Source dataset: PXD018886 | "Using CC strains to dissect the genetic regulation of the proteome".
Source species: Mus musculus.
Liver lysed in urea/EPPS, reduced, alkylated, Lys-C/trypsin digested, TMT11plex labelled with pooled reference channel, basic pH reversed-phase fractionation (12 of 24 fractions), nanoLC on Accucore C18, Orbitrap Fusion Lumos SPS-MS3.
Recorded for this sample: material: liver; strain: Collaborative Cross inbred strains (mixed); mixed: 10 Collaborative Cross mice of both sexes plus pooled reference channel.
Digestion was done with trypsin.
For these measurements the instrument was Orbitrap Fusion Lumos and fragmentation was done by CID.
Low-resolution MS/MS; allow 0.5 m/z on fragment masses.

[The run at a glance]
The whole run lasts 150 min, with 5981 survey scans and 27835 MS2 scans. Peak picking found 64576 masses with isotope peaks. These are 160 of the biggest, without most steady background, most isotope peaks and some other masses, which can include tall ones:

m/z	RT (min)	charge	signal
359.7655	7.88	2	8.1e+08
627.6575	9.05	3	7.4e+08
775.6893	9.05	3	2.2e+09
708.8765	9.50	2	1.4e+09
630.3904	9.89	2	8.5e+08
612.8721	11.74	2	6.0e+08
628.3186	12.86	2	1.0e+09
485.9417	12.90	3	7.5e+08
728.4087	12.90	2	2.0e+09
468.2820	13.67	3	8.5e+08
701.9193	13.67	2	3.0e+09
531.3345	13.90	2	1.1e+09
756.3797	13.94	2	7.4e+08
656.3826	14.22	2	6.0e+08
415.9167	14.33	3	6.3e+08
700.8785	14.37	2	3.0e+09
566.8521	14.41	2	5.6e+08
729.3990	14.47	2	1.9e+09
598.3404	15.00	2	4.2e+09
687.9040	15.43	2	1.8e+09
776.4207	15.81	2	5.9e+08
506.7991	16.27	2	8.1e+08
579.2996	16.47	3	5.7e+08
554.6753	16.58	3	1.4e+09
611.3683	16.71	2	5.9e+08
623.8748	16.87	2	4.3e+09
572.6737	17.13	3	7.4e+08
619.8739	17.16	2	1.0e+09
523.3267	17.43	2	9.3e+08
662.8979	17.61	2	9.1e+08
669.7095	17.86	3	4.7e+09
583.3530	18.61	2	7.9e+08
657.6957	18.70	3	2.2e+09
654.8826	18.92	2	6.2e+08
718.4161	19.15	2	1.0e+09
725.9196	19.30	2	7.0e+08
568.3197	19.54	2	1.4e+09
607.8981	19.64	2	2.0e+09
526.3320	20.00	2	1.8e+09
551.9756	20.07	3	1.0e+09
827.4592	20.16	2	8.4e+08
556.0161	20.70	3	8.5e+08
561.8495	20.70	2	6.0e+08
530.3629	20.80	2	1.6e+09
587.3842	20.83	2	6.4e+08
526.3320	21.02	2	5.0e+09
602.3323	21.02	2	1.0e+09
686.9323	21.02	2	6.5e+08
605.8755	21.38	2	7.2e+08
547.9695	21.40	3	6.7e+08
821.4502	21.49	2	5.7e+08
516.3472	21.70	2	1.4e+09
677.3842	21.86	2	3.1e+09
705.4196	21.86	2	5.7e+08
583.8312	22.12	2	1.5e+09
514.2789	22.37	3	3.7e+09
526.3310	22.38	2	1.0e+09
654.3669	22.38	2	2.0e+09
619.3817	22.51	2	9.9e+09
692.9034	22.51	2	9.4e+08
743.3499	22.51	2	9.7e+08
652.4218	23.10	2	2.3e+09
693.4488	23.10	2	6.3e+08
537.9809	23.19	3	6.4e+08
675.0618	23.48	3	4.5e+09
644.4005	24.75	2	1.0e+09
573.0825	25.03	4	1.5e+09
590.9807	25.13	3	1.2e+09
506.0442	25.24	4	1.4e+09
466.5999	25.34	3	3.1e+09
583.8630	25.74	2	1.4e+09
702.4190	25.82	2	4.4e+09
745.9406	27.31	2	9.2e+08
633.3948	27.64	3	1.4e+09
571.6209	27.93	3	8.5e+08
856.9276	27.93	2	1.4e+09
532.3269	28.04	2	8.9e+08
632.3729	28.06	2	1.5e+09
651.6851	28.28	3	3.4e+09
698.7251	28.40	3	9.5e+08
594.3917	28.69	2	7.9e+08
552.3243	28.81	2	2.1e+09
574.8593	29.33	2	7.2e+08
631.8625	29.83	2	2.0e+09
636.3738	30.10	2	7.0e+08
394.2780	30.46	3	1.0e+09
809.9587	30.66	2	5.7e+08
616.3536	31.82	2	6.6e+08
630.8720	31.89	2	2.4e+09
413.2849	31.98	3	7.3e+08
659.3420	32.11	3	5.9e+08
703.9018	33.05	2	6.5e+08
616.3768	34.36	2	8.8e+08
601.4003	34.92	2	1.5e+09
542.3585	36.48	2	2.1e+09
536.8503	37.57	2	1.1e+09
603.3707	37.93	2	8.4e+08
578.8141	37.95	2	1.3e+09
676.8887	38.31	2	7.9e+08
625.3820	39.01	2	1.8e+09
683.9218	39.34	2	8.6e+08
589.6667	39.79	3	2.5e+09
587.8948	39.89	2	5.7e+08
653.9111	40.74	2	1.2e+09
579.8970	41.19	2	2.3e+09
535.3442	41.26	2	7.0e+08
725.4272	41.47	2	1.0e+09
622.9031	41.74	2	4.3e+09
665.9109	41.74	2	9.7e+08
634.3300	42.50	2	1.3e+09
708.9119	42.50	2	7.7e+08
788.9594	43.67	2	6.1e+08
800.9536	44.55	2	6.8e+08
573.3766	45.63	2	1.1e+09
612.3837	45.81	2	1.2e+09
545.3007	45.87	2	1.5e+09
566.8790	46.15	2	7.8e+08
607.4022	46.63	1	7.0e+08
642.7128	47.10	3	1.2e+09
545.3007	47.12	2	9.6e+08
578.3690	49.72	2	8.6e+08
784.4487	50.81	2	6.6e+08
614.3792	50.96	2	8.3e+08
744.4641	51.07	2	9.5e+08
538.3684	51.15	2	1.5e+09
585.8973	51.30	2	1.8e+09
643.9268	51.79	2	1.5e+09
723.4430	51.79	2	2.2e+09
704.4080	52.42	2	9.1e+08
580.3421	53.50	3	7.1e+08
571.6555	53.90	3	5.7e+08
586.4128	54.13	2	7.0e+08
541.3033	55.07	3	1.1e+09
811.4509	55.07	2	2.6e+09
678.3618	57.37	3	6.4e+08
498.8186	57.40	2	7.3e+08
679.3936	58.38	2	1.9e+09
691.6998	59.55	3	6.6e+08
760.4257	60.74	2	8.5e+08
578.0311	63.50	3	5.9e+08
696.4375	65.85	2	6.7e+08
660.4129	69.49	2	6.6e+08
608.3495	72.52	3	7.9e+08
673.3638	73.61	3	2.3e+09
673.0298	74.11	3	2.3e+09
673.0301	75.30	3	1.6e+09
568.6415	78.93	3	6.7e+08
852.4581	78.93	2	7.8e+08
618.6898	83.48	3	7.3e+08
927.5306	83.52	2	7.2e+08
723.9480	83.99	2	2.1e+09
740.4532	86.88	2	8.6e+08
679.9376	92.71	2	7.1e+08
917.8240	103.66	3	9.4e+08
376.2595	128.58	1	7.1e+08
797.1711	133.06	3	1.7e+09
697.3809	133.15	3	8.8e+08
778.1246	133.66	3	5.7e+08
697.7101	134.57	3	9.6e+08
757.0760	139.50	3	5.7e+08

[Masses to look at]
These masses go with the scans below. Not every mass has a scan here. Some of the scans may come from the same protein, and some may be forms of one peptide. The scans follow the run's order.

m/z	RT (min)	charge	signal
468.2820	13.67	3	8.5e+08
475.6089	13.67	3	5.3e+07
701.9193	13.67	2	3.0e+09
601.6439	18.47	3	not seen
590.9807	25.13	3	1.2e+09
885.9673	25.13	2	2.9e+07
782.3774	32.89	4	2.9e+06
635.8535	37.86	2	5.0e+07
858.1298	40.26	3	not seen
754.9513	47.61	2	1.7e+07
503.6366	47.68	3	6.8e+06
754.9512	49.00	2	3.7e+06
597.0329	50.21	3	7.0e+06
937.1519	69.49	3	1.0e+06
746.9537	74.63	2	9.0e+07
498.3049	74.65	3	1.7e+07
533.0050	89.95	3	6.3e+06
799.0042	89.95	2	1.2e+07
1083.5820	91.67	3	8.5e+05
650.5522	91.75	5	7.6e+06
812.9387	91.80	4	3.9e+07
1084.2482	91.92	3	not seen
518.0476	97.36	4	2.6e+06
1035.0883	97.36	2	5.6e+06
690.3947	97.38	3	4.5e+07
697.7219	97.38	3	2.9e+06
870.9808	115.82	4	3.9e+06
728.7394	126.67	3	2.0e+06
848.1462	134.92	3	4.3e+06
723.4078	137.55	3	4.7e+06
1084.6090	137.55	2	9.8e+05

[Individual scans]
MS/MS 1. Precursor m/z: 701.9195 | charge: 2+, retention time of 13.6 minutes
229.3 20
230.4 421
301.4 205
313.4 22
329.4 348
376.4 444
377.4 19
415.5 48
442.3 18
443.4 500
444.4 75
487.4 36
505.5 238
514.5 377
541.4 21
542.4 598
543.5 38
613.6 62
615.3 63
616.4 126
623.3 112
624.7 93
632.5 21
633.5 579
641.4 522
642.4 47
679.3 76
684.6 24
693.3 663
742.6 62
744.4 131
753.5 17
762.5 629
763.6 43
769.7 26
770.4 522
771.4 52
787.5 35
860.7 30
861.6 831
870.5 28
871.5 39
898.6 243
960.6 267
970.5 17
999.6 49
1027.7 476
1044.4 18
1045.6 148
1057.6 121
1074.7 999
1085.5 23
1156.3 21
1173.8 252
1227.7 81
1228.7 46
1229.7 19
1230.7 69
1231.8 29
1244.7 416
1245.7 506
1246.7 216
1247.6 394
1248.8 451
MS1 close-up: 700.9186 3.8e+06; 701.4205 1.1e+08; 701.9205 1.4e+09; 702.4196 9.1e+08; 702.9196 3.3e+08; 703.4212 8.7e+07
Peptide: [TMT6plex]-VNVVEQEK[TMT6plex] (0.99)
From: Alpha-enolase (Eno1, P17182)
Assigned peaks:
mz,ion
1074.7,y7
861.6,y5
693.3,precursor-H2O++
762.5,y4
542.4,b3
633.5,y3
641.4,b4
770.4,b5
443.4,b2
1027.7,b7
376.4,y1
514.5,a3
329.4,b1
960.6,y6
898.6,b6
505.5,y2
301.4,a1
744.4,y4-H2O
616.4,y3-NH3
1057.6,y7-NH3
444.4,b2 isotope
742.6,a5
771.4,b5 isotope
999.6,a7
415.5,a2
642.4,b4 isotope
763.6,y4 isotope
543.5,b3 isotope
487.4,y2-H2O
377.4,y1 isotope
753.5,b5-NH3

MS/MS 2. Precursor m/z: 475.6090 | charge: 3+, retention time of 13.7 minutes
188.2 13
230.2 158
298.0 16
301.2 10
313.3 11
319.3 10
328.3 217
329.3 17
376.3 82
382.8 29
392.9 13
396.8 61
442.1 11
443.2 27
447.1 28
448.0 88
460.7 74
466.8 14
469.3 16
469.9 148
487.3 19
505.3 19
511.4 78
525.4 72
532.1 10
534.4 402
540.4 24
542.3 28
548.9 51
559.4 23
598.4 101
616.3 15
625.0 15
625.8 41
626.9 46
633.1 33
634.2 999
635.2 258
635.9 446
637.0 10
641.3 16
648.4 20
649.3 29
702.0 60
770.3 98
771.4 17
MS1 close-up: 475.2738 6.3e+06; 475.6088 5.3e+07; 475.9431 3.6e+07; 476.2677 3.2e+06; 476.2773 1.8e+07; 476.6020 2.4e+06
Peptide: [TMT6plex]-VNVVEQEK[TMT6plex] plus a sodium ion in place of a proton (+21.982 Da), site not determined (0.40); or none of these (0.60)
From: Alpha-enolase (Eno1, P17182), if the peptide is right
Assigned peaks:
mz,ion
469.9,precursor-H2O+++
376.3,y1
460.7,b6++
396.8,b5++
548.9,y7++
542.3,b3
443.2,b2

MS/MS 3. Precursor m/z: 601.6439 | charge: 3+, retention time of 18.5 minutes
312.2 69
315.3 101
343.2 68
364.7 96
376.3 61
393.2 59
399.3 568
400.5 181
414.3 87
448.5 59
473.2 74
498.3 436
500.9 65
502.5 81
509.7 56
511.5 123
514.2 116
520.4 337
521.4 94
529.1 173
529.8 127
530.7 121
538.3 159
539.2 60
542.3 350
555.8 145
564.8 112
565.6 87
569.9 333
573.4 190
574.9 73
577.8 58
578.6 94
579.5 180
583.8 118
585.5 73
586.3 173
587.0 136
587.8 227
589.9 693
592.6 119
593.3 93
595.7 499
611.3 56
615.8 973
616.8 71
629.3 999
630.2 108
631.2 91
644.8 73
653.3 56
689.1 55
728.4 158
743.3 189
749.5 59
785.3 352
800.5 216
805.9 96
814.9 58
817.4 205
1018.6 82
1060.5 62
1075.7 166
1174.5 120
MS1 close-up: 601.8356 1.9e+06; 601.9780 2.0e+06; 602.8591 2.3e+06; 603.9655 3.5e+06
Peptide: [TMT6plex]-LAQSNGW[Dioxidation]GVMVSHR (0.90)
From: Alpha-enolase (Eno1, P17182) (or a close relative)
Assigned peaks:
mz,ion
629.3,y5 or b4
399.3,y3
595.7,precursor-H2O+++
498.3,y4
785.3,y7
542.3,b3
587.8,y10++ or b9++
800.5,b6
743.3,b5
1075.7,b8
538.3,b8++
728.4,y6
1174.5,y10 or b9
514.2,a3
364.7,y6++
805.9,b13-H2O++
414.3,b2
1018.6,b7
502.5,y8++
312.2,y2
343.2,b1
500.9,b7-H2O++
1060.5,y9
393.2,y7++
814.9,b13++
509.7,b7++
653.3,b10++

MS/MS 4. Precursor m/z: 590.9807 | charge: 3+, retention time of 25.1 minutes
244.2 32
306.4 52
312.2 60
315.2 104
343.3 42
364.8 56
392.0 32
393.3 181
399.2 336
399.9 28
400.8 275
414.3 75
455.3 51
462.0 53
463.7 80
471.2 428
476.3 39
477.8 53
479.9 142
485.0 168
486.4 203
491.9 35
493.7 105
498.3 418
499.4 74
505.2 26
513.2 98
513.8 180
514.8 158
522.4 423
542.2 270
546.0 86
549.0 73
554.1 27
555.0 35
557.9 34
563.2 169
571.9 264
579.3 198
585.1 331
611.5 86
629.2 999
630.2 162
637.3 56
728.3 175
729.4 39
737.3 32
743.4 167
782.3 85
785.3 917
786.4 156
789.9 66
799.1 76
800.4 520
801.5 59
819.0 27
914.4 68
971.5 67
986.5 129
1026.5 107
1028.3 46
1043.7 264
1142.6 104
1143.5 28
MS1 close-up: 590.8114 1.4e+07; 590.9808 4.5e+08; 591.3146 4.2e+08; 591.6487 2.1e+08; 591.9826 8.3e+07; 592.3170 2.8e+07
Against scan 3, this peptide measures about 31.99 Da lighter. The peaks in common include scan 3's b6, y2, y3, y4, y6, y6++, y7 and y7++. Moved by the same mass, divided by the ion's charge: that scan's b7 to 986.5, b7++ to 493.7, b8++ to 522.4, b10++ to 637.3, y8++ to 486.4.
Peptide: [TMT6plex]-LAQSNGWGVMVSHR (0.99)
From: Alpha-enolase (Eno1, P17182) (or a close relative)
Assigned peaks:
mz,ion
629.2,y5
785.3,y7
800.4,b6
522.4,b8++
498.3,y4
399.2,y3
585.1,precursor-H2O+++
400.8,b6++
542.2,b3
571.9,y10++ or b9++
486.4,y8++
393.3,y7++
728.3,y6
485.0,b7-H2O++
743.4,b5
630.2,y5 isotope
786.4,y7 isotope
986.5,b7
493.7,b7++
315.2,a1 or y5++
1142.6,b9 or y10
513.2,b8-H2O++
782.3,b6-H2O
414.3,b2
499.4,y4 isotope
971.5,y8
789.9,b13-H2O++
312.2,y2
801.5,b6 isotope
637.3,b10++
364.8,y6++
1028.3,y9
343.3,b1
729.4,y6 isotope

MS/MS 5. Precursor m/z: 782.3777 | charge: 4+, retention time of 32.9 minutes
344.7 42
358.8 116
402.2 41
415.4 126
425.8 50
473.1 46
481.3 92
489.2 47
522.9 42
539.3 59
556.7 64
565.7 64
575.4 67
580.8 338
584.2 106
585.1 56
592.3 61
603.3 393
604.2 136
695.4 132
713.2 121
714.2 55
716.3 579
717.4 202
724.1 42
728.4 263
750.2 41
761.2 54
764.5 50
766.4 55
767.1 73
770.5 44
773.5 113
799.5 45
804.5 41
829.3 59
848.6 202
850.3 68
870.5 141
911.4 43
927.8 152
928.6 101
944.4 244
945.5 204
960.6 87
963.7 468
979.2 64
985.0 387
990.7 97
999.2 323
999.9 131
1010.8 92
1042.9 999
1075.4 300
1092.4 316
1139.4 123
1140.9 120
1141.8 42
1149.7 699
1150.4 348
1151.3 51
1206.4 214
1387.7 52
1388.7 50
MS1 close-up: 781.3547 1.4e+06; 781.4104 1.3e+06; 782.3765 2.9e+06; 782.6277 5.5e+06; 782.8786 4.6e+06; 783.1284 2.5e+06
Peptide: [TMT6plex]-TASNIIDVSAADSQGMEQHEYMDRAR picked at isotope +2 (0.70); or none of these (0.30)
From: Ragulator complex protein LAMTOR1 (Lamtor1, Q9CQ22), if the peptide is right
Assigned peaks:
mz,ion
716.3,b5
603.3,b4
944.4,b7
717.4,b5 isotope
604.2,b4 isotope
415.4,b6++
1139.4,y20-H2O++
358.8,b5++
960.6,b17++ or b24+++
829.3,b6
539.3,y8++
1387.7,b12
1388.7,b12 isotope
489.2,b3

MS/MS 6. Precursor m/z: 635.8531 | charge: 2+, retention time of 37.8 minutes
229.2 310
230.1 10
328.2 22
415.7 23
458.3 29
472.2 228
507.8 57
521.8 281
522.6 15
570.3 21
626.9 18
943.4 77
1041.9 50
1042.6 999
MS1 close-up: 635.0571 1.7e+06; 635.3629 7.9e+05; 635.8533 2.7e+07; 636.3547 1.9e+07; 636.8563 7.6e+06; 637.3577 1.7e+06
Peptide: [TMT6plex]-HENYGLVPL (0.99)
From: Flavin-containing monooxygenase 3 (Fmo3, P97501)
Assigned peaks:
mz,ion
1042.6,b7
229.2,y2
521.8,b7++
472.2,b6++
943.4,b6
415.7,b5++
328.2,y3
570.3,b8++

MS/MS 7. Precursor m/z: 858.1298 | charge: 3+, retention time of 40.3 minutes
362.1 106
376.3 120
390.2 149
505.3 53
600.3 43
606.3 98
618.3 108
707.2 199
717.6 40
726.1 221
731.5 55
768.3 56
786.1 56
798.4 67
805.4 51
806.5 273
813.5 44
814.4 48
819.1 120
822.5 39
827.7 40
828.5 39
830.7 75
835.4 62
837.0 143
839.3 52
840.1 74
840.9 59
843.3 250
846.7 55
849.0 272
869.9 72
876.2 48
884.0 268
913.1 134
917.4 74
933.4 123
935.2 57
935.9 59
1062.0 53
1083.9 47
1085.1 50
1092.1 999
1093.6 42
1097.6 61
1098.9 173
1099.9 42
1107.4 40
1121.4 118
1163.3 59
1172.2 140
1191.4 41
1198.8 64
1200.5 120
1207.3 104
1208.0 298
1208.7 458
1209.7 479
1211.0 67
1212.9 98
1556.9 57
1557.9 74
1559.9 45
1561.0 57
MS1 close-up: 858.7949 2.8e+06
Peptide: [TMT6plex]-C[Carbamidomethyl]PNFSTTGK[TMT6plex]WEVTTEK[TMT6plex] (0.99)
From: Flavin-containing monooxygenase 3 (Fmo3, P97501)
Assigned peaks:
mz,ion
1092.1,y15++
806.5,y5
884.0,b11++
726.1,b9++
707.2,y4
1098.9,b15++
390.2,b1
913.1,y12++
933.4,b12++
819.1,y10++
376.3,y1
1121.4,y7
362.1,a1
606.3,y3
835.4,b5
505.3,y2

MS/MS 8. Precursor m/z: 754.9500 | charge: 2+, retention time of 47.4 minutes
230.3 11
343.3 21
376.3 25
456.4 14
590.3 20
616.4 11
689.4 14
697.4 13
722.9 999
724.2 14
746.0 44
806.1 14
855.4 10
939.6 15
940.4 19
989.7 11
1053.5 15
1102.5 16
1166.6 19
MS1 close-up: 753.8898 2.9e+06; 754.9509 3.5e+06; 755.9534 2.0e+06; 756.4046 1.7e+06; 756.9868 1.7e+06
Peptide: [TMT6plex]-ILC[Carbamidomethyl]GM[Oxidation]VTIK[TMT6plex] (0.90)
From: Flavin-containing monooxygenase 3 (Fmo3, P97501)
Assigned peaks:
mz,ion
746.0,precursor-H2O++
376.3,y1
343.3,b1
590.3,y3

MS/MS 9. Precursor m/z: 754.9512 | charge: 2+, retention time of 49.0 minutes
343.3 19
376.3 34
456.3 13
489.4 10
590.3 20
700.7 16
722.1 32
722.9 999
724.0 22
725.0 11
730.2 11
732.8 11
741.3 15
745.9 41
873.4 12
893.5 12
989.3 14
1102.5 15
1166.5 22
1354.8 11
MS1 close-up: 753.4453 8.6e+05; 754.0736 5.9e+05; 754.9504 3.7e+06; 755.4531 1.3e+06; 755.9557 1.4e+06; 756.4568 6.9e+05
Same precursor as scan 8, but 2 min later. The peaks in common include that scan's b1, y1 and y3.
Peptide: [TMT6plex]-ILC[Carbamidomethyl]GM[Oxidation]VTIK[TMT6plex] (0.90)
From: Flavin-containing monooxygenase 3 (Fmo3, P97501)
Assigned peaks:
mz,ion
745.9,precursor-H2O++
376.3,y1
1166.5,y8
590.3,y3
343.3,b1
489.4,y2

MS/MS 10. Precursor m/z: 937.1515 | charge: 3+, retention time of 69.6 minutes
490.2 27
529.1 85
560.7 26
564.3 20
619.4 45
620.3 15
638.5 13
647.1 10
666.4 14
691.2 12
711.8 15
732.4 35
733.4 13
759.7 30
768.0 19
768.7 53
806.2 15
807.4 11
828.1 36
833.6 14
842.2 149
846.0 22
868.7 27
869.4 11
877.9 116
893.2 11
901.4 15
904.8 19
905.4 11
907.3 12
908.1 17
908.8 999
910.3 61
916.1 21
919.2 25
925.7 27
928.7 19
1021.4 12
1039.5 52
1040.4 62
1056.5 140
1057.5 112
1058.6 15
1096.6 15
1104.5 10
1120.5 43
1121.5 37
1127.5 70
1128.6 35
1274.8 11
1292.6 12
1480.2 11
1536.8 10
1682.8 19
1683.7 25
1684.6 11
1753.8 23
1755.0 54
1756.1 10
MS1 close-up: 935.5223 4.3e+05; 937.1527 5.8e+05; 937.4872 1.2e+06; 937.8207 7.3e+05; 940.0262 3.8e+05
Peptide: [TMT6plex]-YGK[Acetyl]DATNVGDEGGFAPNILENK[TMT6plex] (0.90)
From: Alpha-enolase (Eno1, P17182)
Assigned peaks:
mz,ion
842.2,b14++
1056.5,y7
877.9,b15++
1057.5,y7 isotope
529.1,y7++
1127.5,y8
619.4,y3
1120.5,b8
1121.5,b8 isotope
732.4,y4
1128.6,y8 isotope
925.7,b16++
490.2,y2
560.7,b8++
1753.8,b15
733.4,y4 isotope

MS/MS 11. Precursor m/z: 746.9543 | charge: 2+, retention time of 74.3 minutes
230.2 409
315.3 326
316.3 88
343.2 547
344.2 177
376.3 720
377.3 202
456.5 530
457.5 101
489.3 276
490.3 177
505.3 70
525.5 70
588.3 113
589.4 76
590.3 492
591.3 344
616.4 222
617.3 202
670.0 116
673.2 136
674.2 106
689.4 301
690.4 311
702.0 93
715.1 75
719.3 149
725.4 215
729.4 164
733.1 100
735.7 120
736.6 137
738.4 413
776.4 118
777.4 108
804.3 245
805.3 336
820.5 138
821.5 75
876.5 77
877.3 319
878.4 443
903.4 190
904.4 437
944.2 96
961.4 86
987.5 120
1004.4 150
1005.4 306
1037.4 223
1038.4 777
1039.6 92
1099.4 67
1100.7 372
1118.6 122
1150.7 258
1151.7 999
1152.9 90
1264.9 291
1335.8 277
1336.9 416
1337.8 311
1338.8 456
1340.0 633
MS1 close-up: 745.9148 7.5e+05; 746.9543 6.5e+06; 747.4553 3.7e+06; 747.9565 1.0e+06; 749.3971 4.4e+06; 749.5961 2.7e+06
Relative to scan 8, the neutral mass is about 15.99 Da lighter. Recurring here: scan 8's b1, y1 and y3.
Peptide: [TMT6plex]-ILC[Carbamidomethyl]GMVTIK[TMT6plex] (0.99)
From: Flavin-containing monooxygenase 3 (Fmo3, P97501)
Assigned peaks:
mz,ion
376.3,y1
343.2,b1
456.5,b2
590.3,y3
315.3,a1
877.3,y6
689.4,y4
489.3,y2
1150.7,y8
804.3,b5
1037.4,y7
616.4,b3
377.3,y1 isotope
903.4,b6
1004.4,b7
820.5,y5
673.2,b4
776.4,a5
588.3,a3
457.5,b2 isotope
821.5,y5 isotope
1099.4,b8-H2O

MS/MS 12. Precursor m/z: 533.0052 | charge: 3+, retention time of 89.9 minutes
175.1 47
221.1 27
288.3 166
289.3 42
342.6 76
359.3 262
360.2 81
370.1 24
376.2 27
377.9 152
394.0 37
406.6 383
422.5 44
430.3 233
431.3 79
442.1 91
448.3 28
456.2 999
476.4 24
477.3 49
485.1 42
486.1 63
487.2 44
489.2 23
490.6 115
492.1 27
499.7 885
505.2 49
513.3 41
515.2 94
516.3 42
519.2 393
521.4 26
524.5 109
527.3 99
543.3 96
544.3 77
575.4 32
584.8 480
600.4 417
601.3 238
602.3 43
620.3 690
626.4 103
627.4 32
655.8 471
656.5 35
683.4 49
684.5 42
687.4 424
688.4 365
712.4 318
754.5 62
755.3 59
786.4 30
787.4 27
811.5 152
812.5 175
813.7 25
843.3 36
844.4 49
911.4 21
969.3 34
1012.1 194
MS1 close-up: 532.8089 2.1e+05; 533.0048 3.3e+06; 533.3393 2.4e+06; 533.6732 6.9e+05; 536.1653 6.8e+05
Peptide: [TMT6plex]-VAIIGAGVSGLAAIR (0.99)
From: Flavin-containing monooxygenase 3 (Fmo3, P97501)
Assigned peaks:
mz,ion
456.2,b8++
499.7,b9++
620.3,b12++
584.8,b11++
655.8,b13++
687.4,y7
600.4,y6
406.6,b7++
712.4,b14++
359.3,y3
430.3,y4
288.3,y2
811.5,b7
377.9,b6++
626.4,b4
527.3,precursor-H2O+++
543.3,y5
360.2,y3 isotope
431.3,y4 isotope
754.5,b6
683.4,b5
175.1,y1
513.3,b3
627.4,b4 isotope
575.4,b11-H2O++
786.4,y8

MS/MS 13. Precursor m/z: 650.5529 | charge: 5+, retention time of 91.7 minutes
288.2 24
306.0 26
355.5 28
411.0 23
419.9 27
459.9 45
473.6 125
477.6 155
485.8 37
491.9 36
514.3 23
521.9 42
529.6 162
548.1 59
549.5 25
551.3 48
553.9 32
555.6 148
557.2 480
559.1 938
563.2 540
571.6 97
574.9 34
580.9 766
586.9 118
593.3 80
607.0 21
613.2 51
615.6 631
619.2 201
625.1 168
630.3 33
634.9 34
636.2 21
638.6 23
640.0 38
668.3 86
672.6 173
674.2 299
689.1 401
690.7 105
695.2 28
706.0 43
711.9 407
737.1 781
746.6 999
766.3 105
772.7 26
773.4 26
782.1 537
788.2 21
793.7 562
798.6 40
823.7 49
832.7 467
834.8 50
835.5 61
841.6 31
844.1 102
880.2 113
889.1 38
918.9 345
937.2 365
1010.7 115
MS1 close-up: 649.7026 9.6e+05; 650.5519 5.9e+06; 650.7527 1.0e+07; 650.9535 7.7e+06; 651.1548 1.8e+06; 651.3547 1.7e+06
Peptide: [TMT6plex]-K[TMT6plex]IEIDNGDELTADFLYDEVHPK[TMT6plex] (0.99)
From: Twinfilin-1 (Twf1, Q91YR1)
Assigned peaks:
mz,ion
746.6,y10++
559.1,y7++
737.1,b9++
793.7,b10++
782.1,y11++
832.7,y12++
689.1,y9++
937.2,b13++
672.6,a2 or b8++
529.6,b5++
477.6,y6++
555.6,y12+++
1010.7,b14++
844.1,b11++
889.1,y13++

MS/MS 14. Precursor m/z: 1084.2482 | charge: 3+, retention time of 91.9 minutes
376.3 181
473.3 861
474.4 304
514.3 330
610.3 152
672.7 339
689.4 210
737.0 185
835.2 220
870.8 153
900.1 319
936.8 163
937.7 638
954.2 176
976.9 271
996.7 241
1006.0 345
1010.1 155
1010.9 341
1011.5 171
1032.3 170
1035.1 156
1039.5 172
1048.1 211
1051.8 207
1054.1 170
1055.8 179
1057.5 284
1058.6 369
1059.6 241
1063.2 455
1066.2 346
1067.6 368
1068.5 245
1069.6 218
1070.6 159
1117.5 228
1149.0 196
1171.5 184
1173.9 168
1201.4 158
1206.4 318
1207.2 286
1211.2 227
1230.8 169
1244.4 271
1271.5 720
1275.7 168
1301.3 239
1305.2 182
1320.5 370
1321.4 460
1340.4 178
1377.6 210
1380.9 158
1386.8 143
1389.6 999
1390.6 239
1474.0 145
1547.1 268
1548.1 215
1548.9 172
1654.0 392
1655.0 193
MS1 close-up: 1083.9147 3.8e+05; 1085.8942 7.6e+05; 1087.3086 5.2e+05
Peptide: [TMT6plex]-K[TMT6plex]IEIDN[Deamidated]GDELTADFLYDEVHPK[TMT6plex] picked at isotope +1 (0.90)
From: Twinfilin-1 (Twf1, Q91YR1)
Assigned peaks:
mz,ion
1389.6,b20++
473.3,y2
1271.5,b18++
937.7,b13++
1320.5,b19++
1058.6,b15-H2O++
1067.6,b15++
1010.9,y15++ or b14++
672.7,a2 or b8++
1206.4,b17++
474.4,y2 isotope
1211.2,y19++
1149.0,b16++
376.3,y1
1039.5,y16++ or b5-H2O
1275.7,y20++
610.3,y3

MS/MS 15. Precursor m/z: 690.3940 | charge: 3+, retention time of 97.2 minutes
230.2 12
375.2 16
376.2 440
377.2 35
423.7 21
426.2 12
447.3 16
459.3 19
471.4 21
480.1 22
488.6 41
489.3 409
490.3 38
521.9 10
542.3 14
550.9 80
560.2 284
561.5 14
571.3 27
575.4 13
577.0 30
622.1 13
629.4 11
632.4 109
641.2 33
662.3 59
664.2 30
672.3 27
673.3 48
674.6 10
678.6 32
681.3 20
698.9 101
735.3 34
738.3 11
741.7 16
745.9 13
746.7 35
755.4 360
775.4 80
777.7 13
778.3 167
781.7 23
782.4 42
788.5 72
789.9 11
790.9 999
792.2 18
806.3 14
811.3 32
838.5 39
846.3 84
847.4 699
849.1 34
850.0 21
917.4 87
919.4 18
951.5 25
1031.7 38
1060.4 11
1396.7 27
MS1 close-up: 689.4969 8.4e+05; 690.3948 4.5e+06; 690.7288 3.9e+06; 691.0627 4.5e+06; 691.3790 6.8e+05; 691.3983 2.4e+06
Peptide: [TMT6plex]-ADFVLAANSYDLAIK[TMT6plex] (0.99)
From: Peptidyl-prolyl cis-trans isomerase FKBP8 (Fkbp8, O35465)
Assigned peaks:
mz,ion
790.9,b13++
847.4,b14++
376.2,y1
489.3,y2
755.4,b12++
560.2,y3
632.4,b10-H2O++
698.9,b11++
917.4,b7
846.3,b6
775.4,b5
550.9,b9-H2O++
788.5,y5
662.3,b4
673.3,y4
838.5,b14-H2O++
490.3,y2 isotope
1031.7,b8
377.2,y1 isotope
641.2,b10++
577.0,y8++
1396.7,b11
951.5,y6
471.4,y2-H2O

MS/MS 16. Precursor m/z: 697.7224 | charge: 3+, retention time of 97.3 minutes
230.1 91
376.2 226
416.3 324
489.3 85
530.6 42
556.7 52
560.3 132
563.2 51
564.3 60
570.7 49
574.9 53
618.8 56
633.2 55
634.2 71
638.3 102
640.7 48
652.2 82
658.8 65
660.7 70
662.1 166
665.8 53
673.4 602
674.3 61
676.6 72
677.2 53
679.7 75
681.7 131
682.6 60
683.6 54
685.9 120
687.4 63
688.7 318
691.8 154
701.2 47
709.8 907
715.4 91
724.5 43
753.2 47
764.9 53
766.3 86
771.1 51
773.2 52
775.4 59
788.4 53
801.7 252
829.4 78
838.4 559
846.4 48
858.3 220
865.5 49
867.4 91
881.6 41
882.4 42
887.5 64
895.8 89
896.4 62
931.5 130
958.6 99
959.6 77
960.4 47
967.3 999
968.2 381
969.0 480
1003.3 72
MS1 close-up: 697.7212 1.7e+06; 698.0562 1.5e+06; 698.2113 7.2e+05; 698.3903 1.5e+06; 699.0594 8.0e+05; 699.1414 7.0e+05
Against scan 15, this peptide measures about 21.99 Da heavier. Shared peaks include that scan's b5, b6, y1, y2, y3 and y4. Shifted by that mass, divided by the ion's charge: scan 15's b11++ to 709.8, b12++ to 766.3, b13++ to 801.7, b14++ to 858.3.
Peptide: [TMT6plex]-ADFVLAANSYDLAIK[TMT6plex] with a sodium ion in place of a proton (+21.982 Da); the site is not settled (0.90)
From: Peptidyl-prolyl cis-trans isomerase FKBP8 (Fkbp8, O35465)
Assigned peaks:
mz,ion
709.8,b11++
673.4,y4
838.4,y13++
416.3,b2
801.7,b13++
376.2,y1
858.3,b14++
691.8,precursor-H2O+++
560.3,y3
715.4,y11++
895.8,y14++
766.3,b12++
489.3,y2
658.8,y10++
674.3,y4 isotope
775.4,b5
764.9,y12++
563.2,b3
846.4,b6
530.6,y7++

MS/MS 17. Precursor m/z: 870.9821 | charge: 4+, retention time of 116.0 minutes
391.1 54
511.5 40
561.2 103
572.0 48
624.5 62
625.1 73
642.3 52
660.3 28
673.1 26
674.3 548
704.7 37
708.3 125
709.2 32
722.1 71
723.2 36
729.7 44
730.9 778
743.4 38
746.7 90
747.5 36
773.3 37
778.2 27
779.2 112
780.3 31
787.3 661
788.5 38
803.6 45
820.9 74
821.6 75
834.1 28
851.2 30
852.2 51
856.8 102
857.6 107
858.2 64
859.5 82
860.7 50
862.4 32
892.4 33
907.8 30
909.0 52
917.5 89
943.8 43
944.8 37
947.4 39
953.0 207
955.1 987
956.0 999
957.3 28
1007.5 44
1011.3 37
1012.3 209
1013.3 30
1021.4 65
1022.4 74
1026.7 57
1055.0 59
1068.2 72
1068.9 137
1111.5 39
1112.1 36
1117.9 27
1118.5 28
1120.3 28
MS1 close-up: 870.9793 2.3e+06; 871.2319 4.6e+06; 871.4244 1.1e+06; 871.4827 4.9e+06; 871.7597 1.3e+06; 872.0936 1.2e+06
Peptide: [TMT6plex]-HIADLAGNPEVILPVPAFNVIN[Deamidated]GGSHAGNK[TMT6plex] (0.35); or [TMT6plex]-HIADLAGNPEVILPVPAFNVINGGSHAGN[Deamidated]K[TMT6plex] (0.30); or none of these (0.35)
The site of the modification is ambiguous.
From: Alpha-enolase (Eno1, P17182), if the peptide is right
Assigned peaks under the best match:
mz,ion
955.1,y17++
730.9,b12++
787.3,b13++
674.3,b11++
779.2,b5
856.8,y15++
1068.2,y19++
780.3,b5 isotope
1118.5,b9

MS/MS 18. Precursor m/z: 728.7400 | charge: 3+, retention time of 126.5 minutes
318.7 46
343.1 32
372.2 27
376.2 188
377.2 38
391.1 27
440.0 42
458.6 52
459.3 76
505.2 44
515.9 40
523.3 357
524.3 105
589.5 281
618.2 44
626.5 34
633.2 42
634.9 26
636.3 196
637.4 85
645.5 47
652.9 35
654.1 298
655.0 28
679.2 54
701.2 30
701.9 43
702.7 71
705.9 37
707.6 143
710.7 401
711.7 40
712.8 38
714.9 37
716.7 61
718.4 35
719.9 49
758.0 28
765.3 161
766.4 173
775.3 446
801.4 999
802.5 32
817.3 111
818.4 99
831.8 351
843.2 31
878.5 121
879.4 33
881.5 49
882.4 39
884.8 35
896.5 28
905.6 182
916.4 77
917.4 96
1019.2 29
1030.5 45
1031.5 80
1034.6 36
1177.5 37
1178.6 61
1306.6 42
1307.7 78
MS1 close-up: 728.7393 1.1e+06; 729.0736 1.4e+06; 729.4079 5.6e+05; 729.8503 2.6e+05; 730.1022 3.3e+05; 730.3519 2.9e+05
Peptide: [TMT6plex]-LPYDVVNFEIELM[Oxidation]K[TMT6plex] (0.99)
From: Dihydropyrimidine dehydrogenase [NADP(+)] (Dpyd, Q8CHR6)
Assigned peaks:
mz,ion
775.3,b11++
710.7,b10++
523.3,y2
831.8,b12++
654.1,b9++
589.5,b8++
636.3,y3
376.2,y1
765.3,y4
878.5,y5
817.3,b5
524.3,y2 isotope
637.4,y3 isotope
916.4,b6
1030.5,b7
505.2,y2-H2O
1306.6,b9
515.9,b7++
377.2,y1 isotope
1177.5,b8
718.4,b4
879.4,y5 isotope
343.1,b1
634.9,y8++

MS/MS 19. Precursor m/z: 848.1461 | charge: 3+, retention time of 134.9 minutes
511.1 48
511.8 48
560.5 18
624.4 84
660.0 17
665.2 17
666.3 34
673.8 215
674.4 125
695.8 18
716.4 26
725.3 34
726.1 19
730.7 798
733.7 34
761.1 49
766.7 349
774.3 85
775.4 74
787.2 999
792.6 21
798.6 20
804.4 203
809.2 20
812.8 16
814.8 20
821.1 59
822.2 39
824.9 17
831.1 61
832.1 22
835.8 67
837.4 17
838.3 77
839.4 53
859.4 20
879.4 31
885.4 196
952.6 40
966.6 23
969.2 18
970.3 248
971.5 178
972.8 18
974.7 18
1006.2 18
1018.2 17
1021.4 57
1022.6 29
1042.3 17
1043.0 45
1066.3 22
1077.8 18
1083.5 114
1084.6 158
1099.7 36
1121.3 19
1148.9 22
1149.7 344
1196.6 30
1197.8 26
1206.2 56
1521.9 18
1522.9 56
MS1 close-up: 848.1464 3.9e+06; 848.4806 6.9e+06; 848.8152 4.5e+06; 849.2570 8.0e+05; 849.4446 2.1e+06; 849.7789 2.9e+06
Peptide: [TMT6plex]-HIADLAGNPEVILPVPAFNVIN (0.99)
From: Alpha-enolase (Eno1, P17182)
Assigned peaks:
mz,ion
787.2,b13++
730.7,b12++
970.3,y9
673.8,b11++
885.4,b15++
971.5,y9 isotope
1083.5,y10
774.3,y7
624.4,b10++
1021.4,b8
1099.7,b19++
666.3,b4
879.4,a7
1196.6,y11
1022.6,b8 isotope
1197.8,y11 isotope

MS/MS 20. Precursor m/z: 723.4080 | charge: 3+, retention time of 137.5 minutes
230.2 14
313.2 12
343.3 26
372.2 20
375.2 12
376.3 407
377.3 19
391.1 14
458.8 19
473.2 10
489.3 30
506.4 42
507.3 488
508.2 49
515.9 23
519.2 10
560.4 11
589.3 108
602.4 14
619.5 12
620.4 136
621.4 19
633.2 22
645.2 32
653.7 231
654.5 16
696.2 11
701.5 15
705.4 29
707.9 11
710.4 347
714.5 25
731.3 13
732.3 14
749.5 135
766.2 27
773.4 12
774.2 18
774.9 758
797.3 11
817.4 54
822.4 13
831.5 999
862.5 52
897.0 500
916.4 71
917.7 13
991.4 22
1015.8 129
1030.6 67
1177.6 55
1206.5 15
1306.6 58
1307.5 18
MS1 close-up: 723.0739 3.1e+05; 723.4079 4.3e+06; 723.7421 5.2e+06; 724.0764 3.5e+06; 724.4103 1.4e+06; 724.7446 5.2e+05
Relative to scan 18, this peptide measures about 16.00 Da lighter. Shared peaks include scan 18's b8, b8++, b9, b9++, b10++, b11++, b12++ and y1. Shifted by that mass: that scan's y2 to 507.3, y3 to 620.4, y4 to 749.5, y5 to 862.5.
Peptide: [TMT6plex]-LPYDVVNFEIELMK[TMT6plex] (0.99)
From: Dihydropyrimidine dehydrogenase [NADP(+)] (Dpyd, Q8CHR6)
Assigned peaks:
mz,ion
831.5,b12++
774.9,b11++
897.0,b13++
507.3,y2
376.3,y1
710.4,b10++
653.7,b9++
620.4,y3
749.5,y4
589.3,b8++
916.4,b6
1030.6,b7
1306.6,b9
1177.6,b8
817.4,b5
862.5,y5
508.2,y2 isotope
489.3,y2-H2O
343.3,b1
515.9,b7++
991.4,y6
621.4,y3 isotope
377.3,y1 isotope
1307.5,b9 isotope

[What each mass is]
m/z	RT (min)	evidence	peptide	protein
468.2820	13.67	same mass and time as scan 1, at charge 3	[TMT6plex]-VNVVEQEK[TMT6plex]	Eno1
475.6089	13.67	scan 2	[TMT6plex]-VNVVEQEK[TMT6plex] with a sodium ion in place of a proton (+21.982 Da) (unlocalised) (only a guess)	Eno1, if the peptide is right
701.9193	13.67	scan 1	[TMT6plex]-VNVVEQEK[TMT6plex]	Eno1
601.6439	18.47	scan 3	[TMT6plex]-LAQSNGW[Dioxidation]GVMVSHR	Eno1 (or a close relative)
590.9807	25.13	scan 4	[TMT6plex]-LAQSNGWGVMVSHR	Eno1 (or a close relative)
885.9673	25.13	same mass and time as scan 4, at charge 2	[TMT6plex]-LAQSNGWGVMVSHR	Eno1 (or a close relative)
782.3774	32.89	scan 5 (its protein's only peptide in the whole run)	[TMT6plex]-TASNIIDVSAADSQGMEQHEYMDRAR picked at isotope +2 (uncertain)	Lamtor1, if the peptide is right (rests on one peptide)
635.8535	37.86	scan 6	[TMT6plex]-HENYGLVPL	Fmo3
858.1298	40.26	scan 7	[TMT6plex]-C[Carbamidomethyl]PNFSTTGK[TMT6plex]WEVTTEK[TMT6plex]	Fmo3
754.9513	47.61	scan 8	[TMT6plex]-ILC[Carbamidomethyl]GM[Oxidation]VTIK[TMT6plex]	Fmo3
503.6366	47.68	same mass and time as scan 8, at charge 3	[TMT6plex]-ILC[Carbamidomethyl]GM[Oxidation]VTIK[TMT6plex]	Fmo3
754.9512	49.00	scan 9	[TMT6plex]-ILC[Carbamidomethyl]GM[Oxidation]VTIK[TMT6plex]	Fmo3
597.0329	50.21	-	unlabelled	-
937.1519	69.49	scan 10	[TMT6plex]-YGK[Acetyl]DATNVGDEGGFAPNILENK[TMT6plex]	Eno1
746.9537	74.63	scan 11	[TMT6plex]-ILC[Carbamidomethyl]GMVTIK[TMT6plex]	Fmo3
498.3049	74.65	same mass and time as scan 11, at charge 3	[TMT6plex]-ILC[Carbamidomethyl]GMVTIK[TMT6plex]	Fmo3
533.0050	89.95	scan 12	[TMT6plex]-VAIIGAGVSGLAAIR	Fmo3
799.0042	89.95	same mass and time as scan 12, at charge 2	[TMT6plex]-VAIIGAGVSGLAAIR	Fmo3
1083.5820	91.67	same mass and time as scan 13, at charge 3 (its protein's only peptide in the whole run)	[TMT6plex]-K[TMT6plex]IEIDNGDELTADFLYDEVHPK[TMT6plex]	Twf1 (rests on one peptide)
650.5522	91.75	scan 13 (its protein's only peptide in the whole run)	[TMT6plex]-K[TMT6plex]IEIDNGDELTADFLYDEVHPK[TMT6plex]	Twf1 (rests on one peptide)
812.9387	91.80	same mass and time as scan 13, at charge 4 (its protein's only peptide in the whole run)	[TMT6plex]-K[TMT6plex]IEIDNGDELTADFLYDEVHPK[TMT6plex]	Twf1 (rests on one peptide)
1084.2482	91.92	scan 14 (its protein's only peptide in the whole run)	[TMT6plex]-K[TMT6plex]IEIDN[Deamidated]GDELTADFLYDEVHPK[TMT6plex] picked at isotope +1	Twf1 (rests on one peptide)
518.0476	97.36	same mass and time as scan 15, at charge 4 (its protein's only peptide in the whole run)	[TMT6plex]-ADFVLAANSYDLAIK[TMT6plex]	Fkbp8 (rests on one peptide)
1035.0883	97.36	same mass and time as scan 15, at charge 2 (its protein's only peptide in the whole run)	[TMT6plex]-ADFVLAANSYDLAIK[TMT6plex]	Fkbp8 (rests on one peptide)
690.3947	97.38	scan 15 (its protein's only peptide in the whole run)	[TMT6plex]-ADFVLAANSYDLAIK[TMT6plex]	Fkbp8 (rests on one peptide)
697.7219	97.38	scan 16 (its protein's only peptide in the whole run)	[TMT6plex]-ADFVLAANSYDLAIK[TMT6plex] with a sodium ion in place of a proton (+21.982 Da); the site is not settled	Fkbp8 (rests on one peptide)
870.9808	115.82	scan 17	[TMT6plex]-HIADLAGNPEVILPVPAFNVIN[Deamidated]GGSHAGNK[TMT6plex] (only a guess)	Eno1, if the peptide is right
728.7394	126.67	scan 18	[TMT6plex]-LPYDVVNFEIELM[Oxidation]K[TMT6plex]	Dpyd
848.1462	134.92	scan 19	[TMT6plex]-HIADLAGNPEVILPVPAFNVIN	Eno1
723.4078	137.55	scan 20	[TMT6plex]-LPYDVVNFEIELMK[TMT6plex]	Dpyd
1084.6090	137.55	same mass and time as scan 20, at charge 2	[TMT6plex]-LPYDVVNFEIELMK[TMT6plex]	Dpyd

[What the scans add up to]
- Scans 1, 3, 4, 10 and 19: 4 peptides of Alpha-enolase (Eno1, P17182). These scans cover residues 82-89, 133-154, 200-221 and 359-372 of its 434 residues. 1 of the peptides could also come from a close relative. Scans 2 and 17 may belong here too.
- Scans 6, 7, 8, 9, 11 and 12: 4 peptides of Flavin-containing monooxygenase 3 (Fmo3, P97501). These scans cover residues 5-19, 116-131, 266-274 and 292-300 of its 534 residues.